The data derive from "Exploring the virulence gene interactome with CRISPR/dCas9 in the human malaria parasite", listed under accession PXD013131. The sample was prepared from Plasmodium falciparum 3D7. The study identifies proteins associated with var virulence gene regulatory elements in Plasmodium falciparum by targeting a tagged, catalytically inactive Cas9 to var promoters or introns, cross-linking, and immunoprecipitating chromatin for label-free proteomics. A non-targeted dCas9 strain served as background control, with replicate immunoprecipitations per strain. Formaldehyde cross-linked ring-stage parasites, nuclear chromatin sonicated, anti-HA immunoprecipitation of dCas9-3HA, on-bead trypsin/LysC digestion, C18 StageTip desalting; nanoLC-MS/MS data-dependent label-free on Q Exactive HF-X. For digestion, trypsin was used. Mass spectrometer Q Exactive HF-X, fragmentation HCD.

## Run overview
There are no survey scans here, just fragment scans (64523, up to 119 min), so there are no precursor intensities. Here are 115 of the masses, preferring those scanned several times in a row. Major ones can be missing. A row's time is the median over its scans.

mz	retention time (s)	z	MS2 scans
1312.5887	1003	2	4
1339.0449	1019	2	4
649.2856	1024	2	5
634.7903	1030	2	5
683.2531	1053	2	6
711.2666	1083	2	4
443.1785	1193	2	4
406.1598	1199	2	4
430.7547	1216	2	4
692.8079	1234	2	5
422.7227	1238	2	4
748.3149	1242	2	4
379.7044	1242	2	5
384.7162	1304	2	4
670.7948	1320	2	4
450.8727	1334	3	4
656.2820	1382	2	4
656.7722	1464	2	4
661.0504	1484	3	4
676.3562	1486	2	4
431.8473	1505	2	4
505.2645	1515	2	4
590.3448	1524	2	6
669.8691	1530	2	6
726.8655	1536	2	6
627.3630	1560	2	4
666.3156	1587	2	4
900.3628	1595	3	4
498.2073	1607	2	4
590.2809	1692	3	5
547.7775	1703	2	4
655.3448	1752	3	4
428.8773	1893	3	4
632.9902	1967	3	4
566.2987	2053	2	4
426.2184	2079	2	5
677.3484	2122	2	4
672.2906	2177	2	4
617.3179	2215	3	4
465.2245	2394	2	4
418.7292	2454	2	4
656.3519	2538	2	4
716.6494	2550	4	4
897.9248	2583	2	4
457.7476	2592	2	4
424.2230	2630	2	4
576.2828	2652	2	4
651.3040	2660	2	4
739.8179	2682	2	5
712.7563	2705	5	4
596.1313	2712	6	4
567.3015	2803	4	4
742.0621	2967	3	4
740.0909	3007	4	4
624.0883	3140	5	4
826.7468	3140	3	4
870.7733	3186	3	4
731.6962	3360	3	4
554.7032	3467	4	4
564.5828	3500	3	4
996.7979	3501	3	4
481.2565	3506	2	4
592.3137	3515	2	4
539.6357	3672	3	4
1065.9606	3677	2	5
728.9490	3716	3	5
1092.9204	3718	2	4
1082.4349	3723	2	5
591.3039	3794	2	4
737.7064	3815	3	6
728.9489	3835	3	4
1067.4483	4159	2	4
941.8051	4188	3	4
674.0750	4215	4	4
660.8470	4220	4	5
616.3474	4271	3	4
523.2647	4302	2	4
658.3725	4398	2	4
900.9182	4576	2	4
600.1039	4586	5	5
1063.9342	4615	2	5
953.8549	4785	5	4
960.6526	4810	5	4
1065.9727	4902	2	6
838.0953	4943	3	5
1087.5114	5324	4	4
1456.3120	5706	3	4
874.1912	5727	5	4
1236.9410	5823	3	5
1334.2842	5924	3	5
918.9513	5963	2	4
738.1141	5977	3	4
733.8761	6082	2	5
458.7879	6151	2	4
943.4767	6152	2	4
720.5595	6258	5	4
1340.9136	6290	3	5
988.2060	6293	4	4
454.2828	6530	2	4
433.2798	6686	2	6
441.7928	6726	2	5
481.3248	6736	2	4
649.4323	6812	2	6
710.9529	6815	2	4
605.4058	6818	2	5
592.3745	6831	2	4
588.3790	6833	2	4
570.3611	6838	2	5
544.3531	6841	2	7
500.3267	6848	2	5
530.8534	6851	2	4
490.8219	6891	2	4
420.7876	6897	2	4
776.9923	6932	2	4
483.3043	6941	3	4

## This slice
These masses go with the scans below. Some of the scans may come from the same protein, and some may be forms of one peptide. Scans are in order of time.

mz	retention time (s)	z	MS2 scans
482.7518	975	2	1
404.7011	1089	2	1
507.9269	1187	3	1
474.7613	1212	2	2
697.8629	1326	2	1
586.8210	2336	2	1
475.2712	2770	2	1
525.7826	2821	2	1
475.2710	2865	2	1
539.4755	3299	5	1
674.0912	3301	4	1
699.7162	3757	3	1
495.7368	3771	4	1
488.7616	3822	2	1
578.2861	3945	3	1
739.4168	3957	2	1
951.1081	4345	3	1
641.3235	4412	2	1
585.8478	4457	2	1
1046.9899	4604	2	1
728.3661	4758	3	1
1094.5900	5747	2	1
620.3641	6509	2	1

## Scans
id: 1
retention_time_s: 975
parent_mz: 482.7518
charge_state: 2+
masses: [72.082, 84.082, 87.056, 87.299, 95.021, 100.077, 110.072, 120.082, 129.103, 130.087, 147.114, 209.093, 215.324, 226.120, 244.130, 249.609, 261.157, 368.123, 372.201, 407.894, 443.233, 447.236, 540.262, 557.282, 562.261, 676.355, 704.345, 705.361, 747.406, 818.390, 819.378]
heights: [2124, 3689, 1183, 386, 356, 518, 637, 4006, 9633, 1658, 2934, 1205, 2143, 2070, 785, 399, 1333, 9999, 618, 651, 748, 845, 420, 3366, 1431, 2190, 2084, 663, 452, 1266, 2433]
Likeliest peptide: RTNANFNK - near certain
Assignments: immonium K-17 = 84.082; immonium N = 87.056; immonium F = 120.082; y1-18 = 129.103; y1-17 = 130.087; y1 = 147.114; y2-17 = 244.130; y2 = 261.157; b3 = 372.201; b4 = 443.233; b5 = 557.282; a6 = 676.355; b6 = 704.345; b7 = 818.390

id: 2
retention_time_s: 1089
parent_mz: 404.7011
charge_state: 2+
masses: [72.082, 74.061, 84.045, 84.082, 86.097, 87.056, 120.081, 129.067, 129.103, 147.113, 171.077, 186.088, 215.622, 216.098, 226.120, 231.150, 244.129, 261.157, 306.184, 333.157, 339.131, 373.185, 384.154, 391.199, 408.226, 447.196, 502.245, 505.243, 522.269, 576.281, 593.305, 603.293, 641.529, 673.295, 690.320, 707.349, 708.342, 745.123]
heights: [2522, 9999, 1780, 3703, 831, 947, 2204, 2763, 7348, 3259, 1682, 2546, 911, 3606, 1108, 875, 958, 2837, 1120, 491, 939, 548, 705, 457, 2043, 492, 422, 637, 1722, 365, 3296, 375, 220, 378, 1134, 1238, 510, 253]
Compared with scan 1, the neutral mass is about 156.10 Da lighter. Recurring here: that scan's y1 and y2. Moved by the same mass: that scan's b3 to 216.098 (b2 here).
Likeliest peptide: TNANFNK - near certain
Assignments: a1 = 74.061; immonium K-17 = 84.082; immonium N = 87.056; immonium F = 120.081; y1-18 = 129.103; y1 = 147.113; internal NA = 186.088; b2 = 216.098; y2-17 = 244.129; y2 = 261.157; internal ANF = 333.157; b4-17 = 384.154; y3-17 = 391.199; y3 = 408.226; y4-17 = 505.243; y4 = 522.269; y5-17 = 576.281; y5 = 593.305; y6-17 = 690.320; y6 = 707.349

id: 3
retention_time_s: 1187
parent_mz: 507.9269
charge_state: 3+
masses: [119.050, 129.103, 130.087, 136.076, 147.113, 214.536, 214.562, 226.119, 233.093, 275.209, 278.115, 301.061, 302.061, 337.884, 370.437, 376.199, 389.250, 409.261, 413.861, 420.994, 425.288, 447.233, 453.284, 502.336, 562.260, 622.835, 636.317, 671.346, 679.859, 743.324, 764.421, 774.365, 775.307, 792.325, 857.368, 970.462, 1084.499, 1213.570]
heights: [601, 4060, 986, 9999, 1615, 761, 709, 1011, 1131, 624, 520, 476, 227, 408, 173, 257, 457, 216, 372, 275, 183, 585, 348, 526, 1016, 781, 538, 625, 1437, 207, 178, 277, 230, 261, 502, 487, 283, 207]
Likeliest peptide: YNNERDVELNKK - near certain
Assignments: y1-18 = 129.103; y1-17 = 130.087; immonium Y = 136.076; y1 = 147.113; y2 = 275.209; b2 = 278.115; y3 = 389.250; y4 = 502.336; y10^2 = 622.835; y11-17^2 = 671.346; y11^2 = 679.859; b6-17 = 775.307; b6 = 792.325

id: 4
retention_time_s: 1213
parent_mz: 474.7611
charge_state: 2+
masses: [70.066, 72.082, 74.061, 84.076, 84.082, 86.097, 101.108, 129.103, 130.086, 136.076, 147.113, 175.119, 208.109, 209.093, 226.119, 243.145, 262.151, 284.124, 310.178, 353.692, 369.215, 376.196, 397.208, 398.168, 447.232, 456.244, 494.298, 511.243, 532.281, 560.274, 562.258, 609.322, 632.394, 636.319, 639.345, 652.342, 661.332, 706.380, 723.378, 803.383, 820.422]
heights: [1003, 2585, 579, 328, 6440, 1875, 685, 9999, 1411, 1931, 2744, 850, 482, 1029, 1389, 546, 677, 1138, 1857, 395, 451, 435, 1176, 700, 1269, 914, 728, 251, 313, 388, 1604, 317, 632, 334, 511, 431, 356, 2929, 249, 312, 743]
Likeliest peptide: KNPDAIYK - near certain
Assignments: immonium P = 70.066; immonium K-17 = 84.082; immonium L/I = 86.097; a1 = 101.108; y1-18 = 129.103; y1-17 = 130.086; immonium Y = 136.076; y1 = 147.113; b2-17 = 226.119; b2 = 243.145; internal PDA = 284.124; y2 = 310.178; y6^2 = 353.692; internal PDAI = 397.208; internal NPDA = 398.168; y4 = 494.298; internal PDAIY = 560.274; y5 = 609.322; b6 = 639.345; y6 = 706.380; y7-17 = 803.383; y7 = 820.422

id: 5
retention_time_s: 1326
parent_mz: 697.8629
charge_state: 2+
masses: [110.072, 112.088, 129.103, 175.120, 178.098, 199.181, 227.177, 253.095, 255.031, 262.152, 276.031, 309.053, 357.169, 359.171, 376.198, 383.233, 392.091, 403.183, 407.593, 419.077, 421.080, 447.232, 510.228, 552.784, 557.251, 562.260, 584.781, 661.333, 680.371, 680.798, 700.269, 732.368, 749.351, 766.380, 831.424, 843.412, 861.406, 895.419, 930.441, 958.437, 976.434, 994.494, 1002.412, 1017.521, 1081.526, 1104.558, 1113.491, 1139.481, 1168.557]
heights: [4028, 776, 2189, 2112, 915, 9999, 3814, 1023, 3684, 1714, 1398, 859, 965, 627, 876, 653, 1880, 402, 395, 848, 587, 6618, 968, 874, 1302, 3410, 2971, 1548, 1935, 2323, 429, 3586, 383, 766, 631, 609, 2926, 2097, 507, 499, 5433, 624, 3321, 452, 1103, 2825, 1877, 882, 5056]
Likeliest peptide: IISSVEQKEM(+15.99)SK - near certain
Assignments: y1-18 = 129.103; a2 = 199.181; b2 = 227.177; b4-18 = 383.233; internal SSVE = 403.183; y4 = 510.228; y10-64^2 = 552.784; y10^2 = 584.781; y6-17 = 749.351; y6 = 766.380; y7-64 = 831.424; y7 = 895.419; y8 = 994.494; y9-64 = 1017.521; y9 = 1081.526; y10-64 = 1104.558; y10 = 1168.557

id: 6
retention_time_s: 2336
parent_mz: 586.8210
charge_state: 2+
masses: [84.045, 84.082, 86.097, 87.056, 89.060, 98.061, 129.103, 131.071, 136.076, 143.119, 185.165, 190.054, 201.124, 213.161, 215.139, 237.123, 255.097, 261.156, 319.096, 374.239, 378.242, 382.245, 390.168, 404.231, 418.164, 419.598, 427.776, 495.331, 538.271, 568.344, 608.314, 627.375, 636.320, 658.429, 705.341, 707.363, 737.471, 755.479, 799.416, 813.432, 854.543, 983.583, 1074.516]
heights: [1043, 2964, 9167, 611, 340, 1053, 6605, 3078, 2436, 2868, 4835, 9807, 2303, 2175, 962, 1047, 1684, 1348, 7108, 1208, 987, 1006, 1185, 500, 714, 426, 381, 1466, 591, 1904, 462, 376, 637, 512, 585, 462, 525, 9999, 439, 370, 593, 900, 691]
Likeliest peptide: (+42.01)-M(+15.99)EVPGKVIGGK - near certain
Assignments: immonium E-18 = 84.045; immonium K-17 = 84.082; immonium L/I = 86.097; y1-18 = 129.103; internal VI-28 = 185.165; b1 = 190.054; internal VI = 213.161; b2-64 = 255.097; y3 = 261.156; b2 = 319.096; y4 = 374.239; y8^2 = 378.242; internal VPGK = 382.245; a3 = 390.168; b3 = 418.164; y9^2 = 427.776; internal PGKVI = 495.331; y7 = 658.429; y8 = 755.479; y9 = 854.543; y10 = 983.583

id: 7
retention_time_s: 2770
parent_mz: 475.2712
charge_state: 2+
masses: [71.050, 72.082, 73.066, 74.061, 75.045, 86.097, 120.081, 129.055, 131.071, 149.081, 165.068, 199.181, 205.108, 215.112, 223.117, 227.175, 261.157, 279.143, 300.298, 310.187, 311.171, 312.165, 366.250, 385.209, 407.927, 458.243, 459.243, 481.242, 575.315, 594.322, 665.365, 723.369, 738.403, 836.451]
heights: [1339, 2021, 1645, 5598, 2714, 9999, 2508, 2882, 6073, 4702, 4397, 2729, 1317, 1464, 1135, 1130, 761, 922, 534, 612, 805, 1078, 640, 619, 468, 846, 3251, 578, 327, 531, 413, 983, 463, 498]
Likeliest peptide: LLELGYNK - near certain
Assignments: immonium L/I = 86.097; a2 = 199.181; b2 = 227.175; y2 = 261.157; y4 = 481.242; y5 = 594.322; y6 = 723.369; y7 = 836.451

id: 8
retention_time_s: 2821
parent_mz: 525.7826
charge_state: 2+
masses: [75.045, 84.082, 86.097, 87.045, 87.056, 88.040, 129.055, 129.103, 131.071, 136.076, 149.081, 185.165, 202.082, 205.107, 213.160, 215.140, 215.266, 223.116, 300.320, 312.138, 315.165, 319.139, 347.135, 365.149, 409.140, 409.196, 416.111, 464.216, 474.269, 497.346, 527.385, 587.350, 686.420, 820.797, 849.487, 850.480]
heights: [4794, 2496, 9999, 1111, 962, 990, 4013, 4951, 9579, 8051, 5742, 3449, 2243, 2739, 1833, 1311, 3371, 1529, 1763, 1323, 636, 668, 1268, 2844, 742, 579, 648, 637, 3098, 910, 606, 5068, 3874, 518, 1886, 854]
Likeliest peptide: NSYVIGLER - near certain
Assignments: immonium L/I = 86.097; a1 = 87.056; immonium Y = 136.076; internal VI-28 = 185.165; b2 = 202.082; internal VI = 213.160; b3-18 = 347.135; b3 = 365.149; b4 = 464.216; y4 = 474.269; y5 = 587.350; y6 = 686.420; y7 = 849.487

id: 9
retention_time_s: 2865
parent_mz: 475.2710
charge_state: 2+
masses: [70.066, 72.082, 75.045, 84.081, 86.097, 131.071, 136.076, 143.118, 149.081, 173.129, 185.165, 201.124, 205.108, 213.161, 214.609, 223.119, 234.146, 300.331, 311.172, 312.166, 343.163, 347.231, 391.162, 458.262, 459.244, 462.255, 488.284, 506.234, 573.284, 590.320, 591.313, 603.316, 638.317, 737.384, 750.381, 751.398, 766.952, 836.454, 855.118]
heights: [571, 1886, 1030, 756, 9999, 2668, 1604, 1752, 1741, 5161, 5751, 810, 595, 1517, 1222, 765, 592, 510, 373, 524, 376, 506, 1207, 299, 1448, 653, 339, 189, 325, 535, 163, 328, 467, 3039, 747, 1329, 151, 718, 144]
Likeliest peptide: IVFQDLSK - near certain
Assignments: immonium V = 72.082; immonium K-17 = 84.081; immonium L/I = 86.097; internal LS-28 = 173.129; a2 = 185.165; internal LS = 201.124; b2 = 213.161; y4-17^2 = 223.119; y2 = 234.146; y3 = 347.231; internal FQD = 391.162; y4 = 462.255; b4 = 488.284; y5-17 = 573.284; y5 = 590.320; b5 = 603.316; y6 = 737.384; y7 = 836.454

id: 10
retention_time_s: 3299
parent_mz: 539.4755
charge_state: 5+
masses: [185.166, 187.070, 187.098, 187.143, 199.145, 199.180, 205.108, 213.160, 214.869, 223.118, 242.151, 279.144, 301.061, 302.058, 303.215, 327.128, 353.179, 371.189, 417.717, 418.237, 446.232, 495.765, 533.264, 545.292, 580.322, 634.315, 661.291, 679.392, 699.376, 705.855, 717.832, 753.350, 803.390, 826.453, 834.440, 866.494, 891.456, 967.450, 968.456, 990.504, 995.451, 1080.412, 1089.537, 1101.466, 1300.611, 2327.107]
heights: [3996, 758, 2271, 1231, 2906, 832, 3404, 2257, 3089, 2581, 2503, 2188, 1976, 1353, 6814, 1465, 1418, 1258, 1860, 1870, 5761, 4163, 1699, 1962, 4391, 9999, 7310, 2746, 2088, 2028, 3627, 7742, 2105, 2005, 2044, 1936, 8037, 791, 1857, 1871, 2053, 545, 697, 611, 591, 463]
Likeliest peptide: LQYHMANHPNDIAVVVGSITDDKR - near certain
Assignments: internal VV = 199.145; b2 = 242.151; y2 = 303.215; internal PND = 327.128; y7^2 = 417.717; y3 = 418.237; y8^2 = 446.232; y9^2 = 495.765; y4 = 533.264; y10^2 = 545.292; y5 = 634.315; b11^2 = 661.291; b12^2 = 717.832; b13^2 = 753.350; y7 = 834.440; y8 = 891.456; a8 = 967.450; y9 = 990.504; b8 = 995.451

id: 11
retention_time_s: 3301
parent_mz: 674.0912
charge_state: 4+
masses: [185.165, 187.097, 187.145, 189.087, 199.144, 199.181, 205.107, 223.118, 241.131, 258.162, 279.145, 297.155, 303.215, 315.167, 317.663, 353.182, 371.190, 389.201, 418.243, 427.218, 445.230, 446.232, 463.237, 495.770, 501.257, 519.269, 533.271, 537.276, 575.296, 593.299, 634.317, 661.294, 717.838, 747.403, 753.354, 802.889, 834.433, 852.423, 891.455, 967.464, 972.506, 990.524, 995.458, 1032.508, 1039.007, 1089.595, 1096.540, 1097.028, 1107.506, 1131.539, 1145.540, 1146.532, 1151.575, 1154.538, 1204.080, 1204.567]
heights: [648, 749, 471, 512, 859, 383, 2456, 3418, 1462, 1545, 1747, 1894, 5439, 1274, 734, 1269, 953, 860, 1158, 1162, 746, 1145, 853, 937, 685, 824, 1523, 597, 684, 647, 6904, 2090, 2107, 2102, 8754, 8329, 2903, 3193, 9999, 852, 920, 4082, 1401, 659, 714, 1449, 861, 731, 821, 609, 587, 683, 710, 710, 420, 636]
The same neutral mass as scan 10, in a different charge state and at about the same time. The peaks in common include scan 10's y3, y4, y5, y7, y8, y8^2, y9 and y9^2.
Likeliest peptide: LQYHMANHPNDIAVVVGSITDDKR - near certain
Assignments: internal VV = 199.144; y2 = 303.215; y5^2 = 317.663; y3 = 418.243; y8^2 = 446.232; y9^2 = 495.770; y4 = 533.271; y5 = 634.317; b11^2 = 661.294; b12^2 = 717.838; y6 = 747.403; b13^2 = 753.354; b14^2 = 802.889; y7 = 834.433; b15^2 = 852.423; y8 = 891.455; a8 = 967.464; y9-18 = 972.506; y9 = 990.524; b8 = 995.458; y10 = 1089.595

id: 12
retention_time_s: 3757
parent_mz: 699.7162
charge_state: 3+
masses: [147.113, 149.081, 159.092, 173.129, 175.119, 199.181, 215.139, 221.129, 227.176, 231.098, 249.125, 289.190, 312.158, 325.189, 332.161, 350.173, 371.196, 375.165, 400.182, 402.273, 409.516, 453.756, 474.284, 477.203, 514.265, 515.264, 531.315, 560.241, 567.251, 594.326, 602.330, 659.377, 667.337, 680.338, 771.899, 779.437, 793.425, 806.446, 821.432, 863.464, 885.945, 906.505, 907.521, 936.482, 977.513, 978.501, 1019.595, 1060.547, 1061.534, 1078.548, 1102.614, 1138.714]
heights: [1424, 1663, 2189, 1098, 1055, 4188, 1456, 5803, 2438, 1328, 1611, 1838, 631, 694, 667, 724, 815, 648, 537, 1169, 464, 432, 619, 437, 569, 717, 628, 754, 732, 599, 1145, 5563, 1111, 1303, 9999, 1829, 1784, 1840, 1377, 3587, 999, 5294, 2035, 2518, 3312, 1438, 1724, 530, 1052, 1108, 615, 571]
Likeliest peptide: LLITHEAQLTNGFGAEIAAK - near certain
Assignments: y1 = 147.113; a2 = 199.181; internal IT = 215.139; b2 = 227.176; y3 = 289.190; internal GAEI = 371.196; y4 = 402.273; b8^2 = 453.756; y5 = 531.315; y7 = 659.377; y8 = 806.446; y9 = 863.464; b8 = 906.505; y10 = 977.513; b9 = 1019.595; y11-18 = 1060.547; y11-17 = 1061.534; y11 = 1078.548; b10-18 = 1102.614

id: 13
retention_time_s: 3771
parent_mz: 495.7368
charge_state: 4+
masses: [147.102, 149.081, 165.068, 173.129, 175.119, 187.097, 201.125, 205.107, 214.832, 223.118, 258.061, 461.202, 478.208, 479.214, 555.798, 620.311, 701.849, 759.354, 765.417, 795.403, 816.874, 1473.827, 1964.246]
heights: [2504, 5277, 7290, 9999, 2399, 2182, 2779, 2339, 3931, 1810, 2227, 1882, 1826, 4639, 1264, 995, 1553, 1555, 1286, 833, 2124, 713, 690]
Likeliest peptide: SIFDDYENRFENFKR - near certain
Assignments: a2 = 173.129; y1 = 175.119; b2 = 201.125; y8^2 = 555.798; y9^2 = 620.311; y10^2 = 701.849; y11^2 = 759.354; y12^2 = 816.874

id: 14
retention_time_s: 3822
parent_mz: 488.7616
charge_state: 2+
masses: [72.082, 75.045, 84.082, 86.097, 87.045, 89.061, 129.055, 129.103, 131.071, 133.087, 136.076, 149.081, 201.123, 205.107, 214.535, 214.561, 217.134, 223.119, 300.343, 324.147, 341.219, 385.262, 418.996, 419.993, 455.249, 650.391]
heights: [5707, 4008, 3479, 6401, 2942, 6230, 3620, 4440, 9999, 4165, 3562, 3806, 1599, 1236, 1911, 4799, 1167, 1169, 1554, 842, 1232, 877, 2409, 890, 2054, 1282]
Likeliest peptide: no reliable match

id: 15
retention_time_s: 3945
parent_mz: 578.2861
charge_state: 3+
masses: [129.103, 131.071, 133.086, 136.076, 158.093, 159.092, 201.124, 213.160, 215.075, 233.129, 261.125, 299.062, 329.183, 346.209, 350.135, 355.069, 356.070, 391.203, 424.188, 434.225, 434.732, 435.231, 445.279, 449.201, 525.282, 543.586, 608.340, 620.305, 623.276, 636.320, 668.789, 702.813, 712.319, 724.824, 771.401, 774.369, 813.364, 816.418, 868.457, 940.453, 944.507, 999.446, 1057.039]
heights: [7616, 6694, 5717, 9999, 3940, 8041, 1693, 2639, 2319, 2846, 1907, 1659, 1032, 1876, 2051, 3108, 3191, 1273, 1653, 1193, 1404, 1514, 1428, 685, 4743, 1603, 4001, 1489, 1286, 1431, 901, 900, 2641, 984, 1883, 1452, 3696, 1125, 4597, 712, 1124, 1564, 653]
Likeliest peptide: SSVYADLEPYYVQAK - very likely
Assignments: y1-18 = 129.103; immonium Y = 136.076; y2-17 = 201.124; y3-17 = 329.183; y3 = 346.209; internal YAD = 350.135; internal PYY = 424.188; y7^2 = 434.732; y7^2 iso1 = 435.231; y4 = 445.279; internal VYAD = 449.201; y5 = 608.340; y6 = 771.401; y7 = 868.457

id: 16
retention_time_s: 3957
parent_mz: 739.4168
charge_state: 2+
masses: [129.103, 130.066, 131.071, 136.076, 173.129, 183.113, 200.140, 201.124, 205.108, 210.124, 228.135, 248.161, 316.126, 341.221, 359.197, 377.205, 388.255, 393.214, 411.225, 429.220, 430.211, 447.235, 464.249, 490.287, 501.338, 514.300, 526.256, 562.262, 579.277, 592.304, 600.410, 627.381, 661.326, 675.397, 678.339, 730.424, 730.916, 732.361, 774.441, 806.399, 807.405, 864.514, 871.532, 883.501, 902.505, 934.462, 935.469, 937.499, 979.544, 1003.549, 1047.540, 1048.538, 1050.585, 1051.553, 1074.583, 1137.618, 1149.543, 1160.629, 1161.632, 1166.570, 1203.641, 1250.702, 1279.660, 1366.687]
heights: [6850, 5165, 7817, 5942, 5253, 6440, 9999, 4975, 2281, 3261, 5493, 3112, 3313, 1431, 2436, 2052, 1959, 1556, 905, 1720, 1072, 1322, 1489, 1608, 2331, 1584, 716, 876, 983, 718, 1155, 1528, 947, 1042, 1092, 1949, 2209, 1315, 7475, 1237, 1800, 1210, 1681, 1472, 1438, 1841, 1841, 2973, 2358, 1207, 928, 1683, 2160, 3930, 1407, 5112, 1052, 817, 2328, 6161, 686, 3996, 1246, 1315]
Likeliest peptide: QVISADTYVLIGAK - near certain
Assignments: y1-18 = 129.103; immonium Y = 136.076; a2 = 200.140; y2-17 = 201.124; b2-18 = 210.124; b2 = 228.135; b3 = 341.221; y4 = 388.255; b4-17 = 411.225; y5 = 501.338; y6 = 600.410; y13^2 = 675.397; precursor-18^2 = 730.424; precursor-17^2 = 730.916; y8 = 864.514; y9 = 979.544; y10 = 1050.585; y11 = 1137.618; b11 = 1203.641; y12 = 1250.702
Likely also present: WELLQQVDTSTR (2+, m/z 738.38): y4 = 464.249; y5 = 579.277; y6 = 678.339; y7 = 806.399; y8 = 934.462; y9 = 1047.540; y10 = 1160.629

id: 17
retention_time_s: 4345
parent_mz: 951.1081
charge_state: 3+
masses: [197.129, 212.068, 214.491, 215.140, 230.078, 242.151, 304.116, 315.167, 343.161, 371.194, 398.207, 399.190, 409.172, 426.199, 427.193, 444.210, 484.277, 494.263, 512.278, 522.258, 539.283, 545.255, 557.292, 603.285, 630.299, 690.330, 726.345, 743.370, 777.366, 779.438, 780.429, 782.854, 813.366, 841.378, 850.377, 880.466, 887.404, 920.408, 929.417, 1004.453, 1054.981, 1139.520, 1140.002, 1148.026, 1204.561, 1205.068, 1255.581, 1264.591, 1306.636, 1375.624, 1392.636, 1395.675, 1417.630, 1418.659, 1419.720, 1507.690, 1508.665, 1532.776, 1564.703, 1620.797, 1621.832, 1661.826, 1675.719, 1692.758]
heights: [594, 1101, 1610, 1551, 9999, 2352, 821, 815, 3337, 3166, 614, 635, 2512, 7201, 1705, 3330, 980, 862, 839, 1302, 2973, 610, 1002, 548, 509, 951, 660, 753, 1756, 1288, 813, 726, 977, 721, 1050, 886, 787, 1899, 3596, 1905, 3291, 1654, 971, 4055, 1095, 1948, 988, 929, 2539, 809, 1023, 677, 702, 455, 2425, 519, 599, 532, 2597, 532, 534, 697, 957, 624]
Likeliest peptide: DNLTLWTSDLQGDQTEEKSKDEGLE - near certain
Assignments: internal LT-18 = 197.129; b2-18 = 212.068; internal LT = 215.140; b2 = 230.078; internal LQ = 242.151; internal TSD = 304.116; a3 = 315.167; b3 = 343.161; b4-18 = 426.199; b4 = 444.210; b5-18 = 539.283; b5 = 557.292; y6 = 690.330; b6-17 = 726.345; b6 = 743.370; y7 = 777.366; y14^2 = 782.854; y18^2 = 1004.453; y19^2 = 1054.981; y20-17^2 = 1139.520; y20^2 = 1148.026; y21^2 = 1204.561; y21^2 iso1 = 1205.068; y11 = 1264.591; y12-17 = 1375.624; y12 = 1392.636; y13 = 1507.690; y14 = 1564.703; y15-17 = 1675.719; y15 = 1692.758

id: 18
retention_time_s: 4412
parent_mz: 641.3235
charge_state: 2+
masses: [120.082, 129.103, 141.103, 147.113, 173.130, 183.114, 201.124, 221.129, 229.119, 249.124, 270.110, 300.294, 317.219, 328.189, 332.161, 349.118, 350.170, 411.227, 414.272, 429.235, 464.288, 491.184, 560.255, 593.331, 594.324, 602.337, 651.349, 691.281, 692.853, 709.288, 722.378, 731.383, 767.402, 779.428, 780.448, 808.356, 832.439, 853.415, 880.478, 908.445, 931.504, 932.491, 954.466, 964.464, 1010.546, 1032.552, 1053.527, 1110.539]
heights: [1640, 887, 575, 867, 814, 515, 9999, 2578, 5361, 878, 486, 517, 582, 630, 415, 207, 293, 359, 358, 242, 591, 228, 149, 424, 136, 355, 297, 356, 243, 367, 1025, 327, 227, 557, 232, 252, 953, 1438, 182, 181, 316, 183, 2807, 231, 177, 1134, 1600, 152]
Likeliest peptide: DIVTMEEFAVK - near certain
Assignments: immonium F = 120.082; y1-18 = 129.103; y1 = 147.113; a2 = 201.124; b2 = 229.119; y3 = 317.219; b3 = 328.189; b4-18 = 411.227; b4 = 429.235; y4 = 464.288; internal TMEE = 491.184; y5 = 593.331; y6 = 722.378; y7 = 853.415; y8 = 954.466; y9 = 1053.527

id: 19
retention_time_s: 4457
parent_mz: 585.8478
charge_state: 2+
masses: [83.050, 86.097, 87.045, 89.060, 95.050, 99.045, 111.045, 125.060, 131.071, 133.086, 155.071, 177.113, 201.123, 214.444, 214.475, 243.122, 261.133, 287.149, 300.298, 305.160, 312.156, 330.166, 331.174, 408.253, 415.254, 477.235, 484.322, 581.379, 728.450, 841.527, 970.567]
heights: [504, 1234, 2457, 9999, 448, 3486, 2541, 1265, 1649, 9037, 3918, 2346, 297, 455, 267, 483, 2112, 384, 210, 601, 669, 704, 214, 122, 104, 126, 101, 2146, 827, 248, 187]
Likeliest peptide: LSELFPIVPR - very likely
Assignments: immonium L/I = 86.097; b2 = 201.123; b3-18 = 312.156; b3 = 330.166; y4 = 484.322; y5 = 581.379; y6 = 728.450; y7 = 841.527; y8 = 970.567

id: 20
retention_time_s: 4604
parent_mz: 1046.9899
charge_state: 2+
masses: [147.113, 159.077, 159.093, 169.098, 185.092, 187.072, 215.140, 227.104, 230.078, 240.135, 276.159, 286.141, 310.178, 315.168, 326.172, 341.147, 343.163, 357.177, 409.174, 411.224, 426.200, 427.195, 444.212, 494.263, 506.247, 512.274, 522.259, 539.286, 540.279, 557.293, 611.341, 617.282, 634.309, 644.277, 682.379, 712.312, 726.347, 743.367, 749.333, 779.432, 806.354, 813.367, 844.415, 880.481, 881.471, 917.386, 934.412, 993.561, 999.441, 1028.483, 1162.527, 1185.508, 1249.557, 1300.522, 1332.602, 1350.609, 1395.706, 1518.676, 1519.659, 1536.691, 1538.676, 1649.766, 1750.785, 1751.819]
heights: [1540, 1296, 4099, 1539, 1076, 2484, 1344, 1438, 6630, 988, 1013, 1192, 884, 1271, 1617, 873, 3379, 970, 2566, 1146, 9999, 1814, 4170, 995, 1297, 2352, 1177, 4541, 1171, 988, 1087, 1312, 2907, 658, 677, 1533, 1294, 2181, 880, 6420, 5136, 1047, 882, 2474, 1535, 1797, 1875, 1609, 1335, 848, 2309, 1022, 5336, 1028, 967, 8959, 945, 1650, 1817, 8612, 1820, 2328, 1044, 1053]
Relative to scan 17, this peptide measures about 758.34 Da lighter. The peaks in common include that scan's b2, b3, b4, b5 and b6. Moved by the same mass: that scan's y11 to 506.247 (y4 here), y12 to 634.309 (y5 here), y14 to 806.354 (y7 here), y15 to 934.412 (y8 here).
Likeliest peptide: DNLTLWTSDLQGDQTEEK - near certain
Assignments: y1 = 147.113; immonium W = 159.093; internal LT = 215.140; b2 = 230.078; y2 = 276.159; a3 = 315.168; b3 = 343.163; internal DLQ = 357.177; b4-18 = 426.200; b4 = 444.212; y4 = 506.247; b5-18 = 539.286; b5 = 557.293; y5-17 = 617.282; y5 = 634.309; b6-17 = 726.347; b6 = 743.367; y6 = 749.333; y7 = 806.354; b7 = 844.415; y8-17 = 917.386; y8 = 934.412; b9-18 = 1028.483; y10 = 1162.527; y11 = 1249.557; y12-18 = 1332.602; y12 = 1350.609; y13-18 = 1518.676; y13-17 = 1519.659; y13 = 1536.691; y14 = 1649.766

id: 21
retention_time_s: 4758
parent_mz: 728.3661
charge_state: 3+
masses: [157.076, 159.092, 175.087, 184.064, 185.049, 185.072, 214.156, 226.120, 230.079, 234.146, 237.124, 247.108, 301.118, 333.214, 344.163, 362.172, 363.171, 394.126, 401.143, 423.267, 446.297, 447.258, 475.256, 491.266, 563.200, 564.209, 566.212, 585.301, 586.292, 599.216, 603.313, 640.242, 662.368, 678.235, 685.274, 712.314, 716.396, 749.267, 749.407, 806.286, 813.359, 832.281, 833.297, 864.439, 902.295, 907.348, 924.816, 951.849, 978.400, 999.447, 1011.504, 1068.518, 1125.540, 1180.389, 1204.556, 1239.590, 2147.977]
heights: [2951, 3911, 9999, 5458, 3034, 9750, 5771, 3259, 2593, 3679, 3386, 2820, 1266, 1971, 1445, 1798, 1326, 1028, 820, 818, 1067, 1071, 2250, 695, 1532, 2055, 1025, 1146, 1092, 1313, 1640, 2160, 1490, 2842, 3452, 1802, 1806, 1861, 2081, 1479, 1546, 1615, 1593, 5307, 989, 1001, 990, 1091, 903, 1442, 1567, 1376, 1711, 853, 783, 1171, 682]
Likeliest peptide: QIPTYILDNGGFDSSEIVSK - near certain
Assignments: a2 = 214.156; y2 = 234.146; y3 = 333.214; internal PTY-18 = 344.163; internal PTY = 362.172; y4 = 446.297; internal IPTY = 475.256; b5-18 = 585.301; b5-17 = 586.292; b5 = 603.313; y6 = 662.368; b6 = 716.396; y7 = 749.407; y8 = 864.439; y9 = 1011.504; y10 = 1068.518; y11 = 1125.540; y12 = 1239.590

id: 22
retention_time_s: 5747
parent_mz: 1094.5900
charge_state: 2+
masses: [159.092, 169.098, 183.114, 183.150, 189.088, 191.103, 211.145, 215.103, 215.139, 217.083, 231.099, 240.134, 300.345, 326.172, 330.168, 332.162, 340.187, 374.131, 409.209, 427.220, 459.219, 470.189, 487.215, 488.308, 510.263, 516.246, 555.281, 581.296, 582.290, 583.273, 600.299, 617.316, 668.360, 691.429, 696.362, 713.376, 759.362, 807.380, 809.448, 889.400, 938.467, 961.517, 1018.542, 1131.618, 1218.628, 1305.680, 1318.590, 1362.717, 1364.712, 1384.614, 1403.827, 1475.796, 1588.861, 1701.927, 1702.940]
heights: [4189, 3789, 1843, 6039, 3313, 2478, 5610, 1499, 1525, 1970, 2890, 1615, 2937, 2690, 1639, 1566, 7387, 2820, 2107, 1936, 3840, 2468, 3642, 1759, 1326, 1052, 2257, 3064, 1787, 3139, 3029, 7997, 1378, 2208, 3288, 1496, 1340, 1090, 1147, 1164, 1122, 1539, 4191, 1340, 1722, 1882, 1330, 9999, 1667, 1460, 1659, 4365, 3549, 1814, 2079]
Likeliest peptide: NSDGIILLGSSIGGSSIEDIIK - very likely
Assignments: internal SIE = 330.168; b4 = 374.131; a5 = 459.219; b5-17 = 470.189; b5 = 487.215; y4 = 488.308; b6-18 = 582.290; b6-17 = 583.273; b6 = 600.299; b7-17 = 696.362; b7 = 713.376; b8-17 = 809.448; y9 = 961.517; y10 = 1018.542; y11 = 1131.618; y13 = 1305.680; y14 = 1362.717; y15 = 1475.796; y16 = 1588.861

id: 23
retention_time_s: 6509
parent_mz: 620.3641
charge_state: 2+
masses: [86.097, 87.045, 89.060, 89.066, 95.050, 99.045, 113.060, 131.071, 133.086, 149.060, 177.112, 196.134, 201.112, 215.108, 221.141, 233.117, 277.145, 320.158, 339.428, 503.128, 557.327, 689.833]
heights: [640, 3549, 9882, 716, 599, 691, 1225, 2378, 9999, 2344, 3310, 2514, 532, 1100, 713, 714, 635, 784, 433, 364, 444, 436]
Likeliest peptide: unknown

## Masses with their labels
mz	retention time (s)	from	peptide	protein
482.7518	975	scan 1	RTNANFNK	60S ribosomal protein L18-2, putative (C0H5G3)
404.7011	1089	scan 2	TNANFNK	60S ribosomal protein L18-2, putative (C0H5G3)
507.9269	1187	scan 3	YNNERDVELNKK	Plasmodium RESA N-terminal domain-containing protein (Q8I207)
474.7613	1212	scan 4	KNPDAIYK	Succinate--CoA ligase [ADP-forming] subunit beta, mitochondrial (Q8ILE9)
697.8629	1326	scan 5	IISSVEQKEM(+15.99)SK	14-3-3I
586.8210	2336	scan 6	(+42.01)-M(+15.99)EVPGKVIGGK	Histone H2A (O97320)
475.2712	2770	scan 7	LLELGYNK	Leucine-rich repeat protein (C6S3E1)
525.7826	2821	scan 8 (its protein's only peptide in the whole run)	NSYVIGLER	protein-L-isoaspartate(D-aspartate) O-methyltransferase (A0A144A3E6) (rests on one peptide)
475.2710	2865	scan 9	IVFQDLSK	Plasmodium RESA N-terminal domain-containing protein (Q8I207)
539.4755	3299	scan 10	LQYHMANHPNDIAVVVGSITDDKR	60S ribosomal protein L18-2, putative (C0H5G3)
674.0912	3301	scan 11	LQYHMANHPNDIAVVVGSITDDKR	60S ribosomal protein L18-2, putative (C0H5G3)
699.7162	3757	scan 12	LLITHEAQLTNGFGAEIAAK	3-methyl-2-oxobutanoate dehydrogenase (2-methylpropanoyl-transferring) (Q8I0X1)
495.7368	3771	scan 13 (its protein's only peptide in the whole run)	SIFDDYENRFENFKR	NADH-cytochrome b5 reductase, putative (Q8ID33) (rests on one peptide)
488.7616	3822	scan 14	unlabelled	-
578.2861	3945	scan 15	SSVYADLEPYYVQAK	Tudor staphylococcal nuclease (Q8II01)
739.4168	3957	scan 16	QVISADTYVLIGAK	Tudor staphylococcal nuclease (Q8II01)
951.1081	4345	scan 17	DNLTLWTSDLQGDQTEEKSKDEGLE	14-3-3I
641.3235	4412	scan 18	DIVTMEEFAVK	CK1
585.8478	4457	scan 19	LSELFPIVPR	Erythrocyte membrane protein 3 (O96124)
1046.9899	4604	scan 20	DNLTLWTSDLQGDQTEEK	14-3-3I
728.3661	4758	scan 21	QIPTYILDNGGFDSSEIVSK	CCT-beta (O97247)
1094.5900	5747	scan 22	NSDGIILLGSSIGGSSIEDIIK	Succinate--CoA ligase [ADP-forming] subunit beta, mitochondrial (Q8ILE9)
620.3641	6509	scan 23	unlabelled	-

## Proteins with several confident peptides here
- Scans 1, 2, 10 and 11: 3 peptides of 60S ribosomal protein L18-2, putative (PF3D7_1341300, C0H5G3). These scans cover residues 39-46 and 67-90 of its 187 residues.
- Scans 3 and 9: 2 peptides of Plasmodium RESA N-terminal domain-containing protein (PF3D7_0401800, Q8I207). These scans cover residues 400-407 and 426-437 of its 560 residues.
- Scans 4 and 22: 2 peptides of Succinate--CoA ligase [ADP-forming] subunit beta, mitochondrial (PF3D7_1431600, Q8ILE9). These scans cover residues 178-207 of its 462 residues.
- Scans 5, 17 and 20: 3 peptides of 14-3-3 protein I (14-3-3I, C0H4V6). These scans cover residues 74-85 and 238-262 of its 262 residues.
- Scans 15 and 16: 2 peptides of Tudor staphylococcal nuclease (PF3D7_1136300, Q8II01). These scans cover residues 10-23 and 117-131 of its 1098 residues.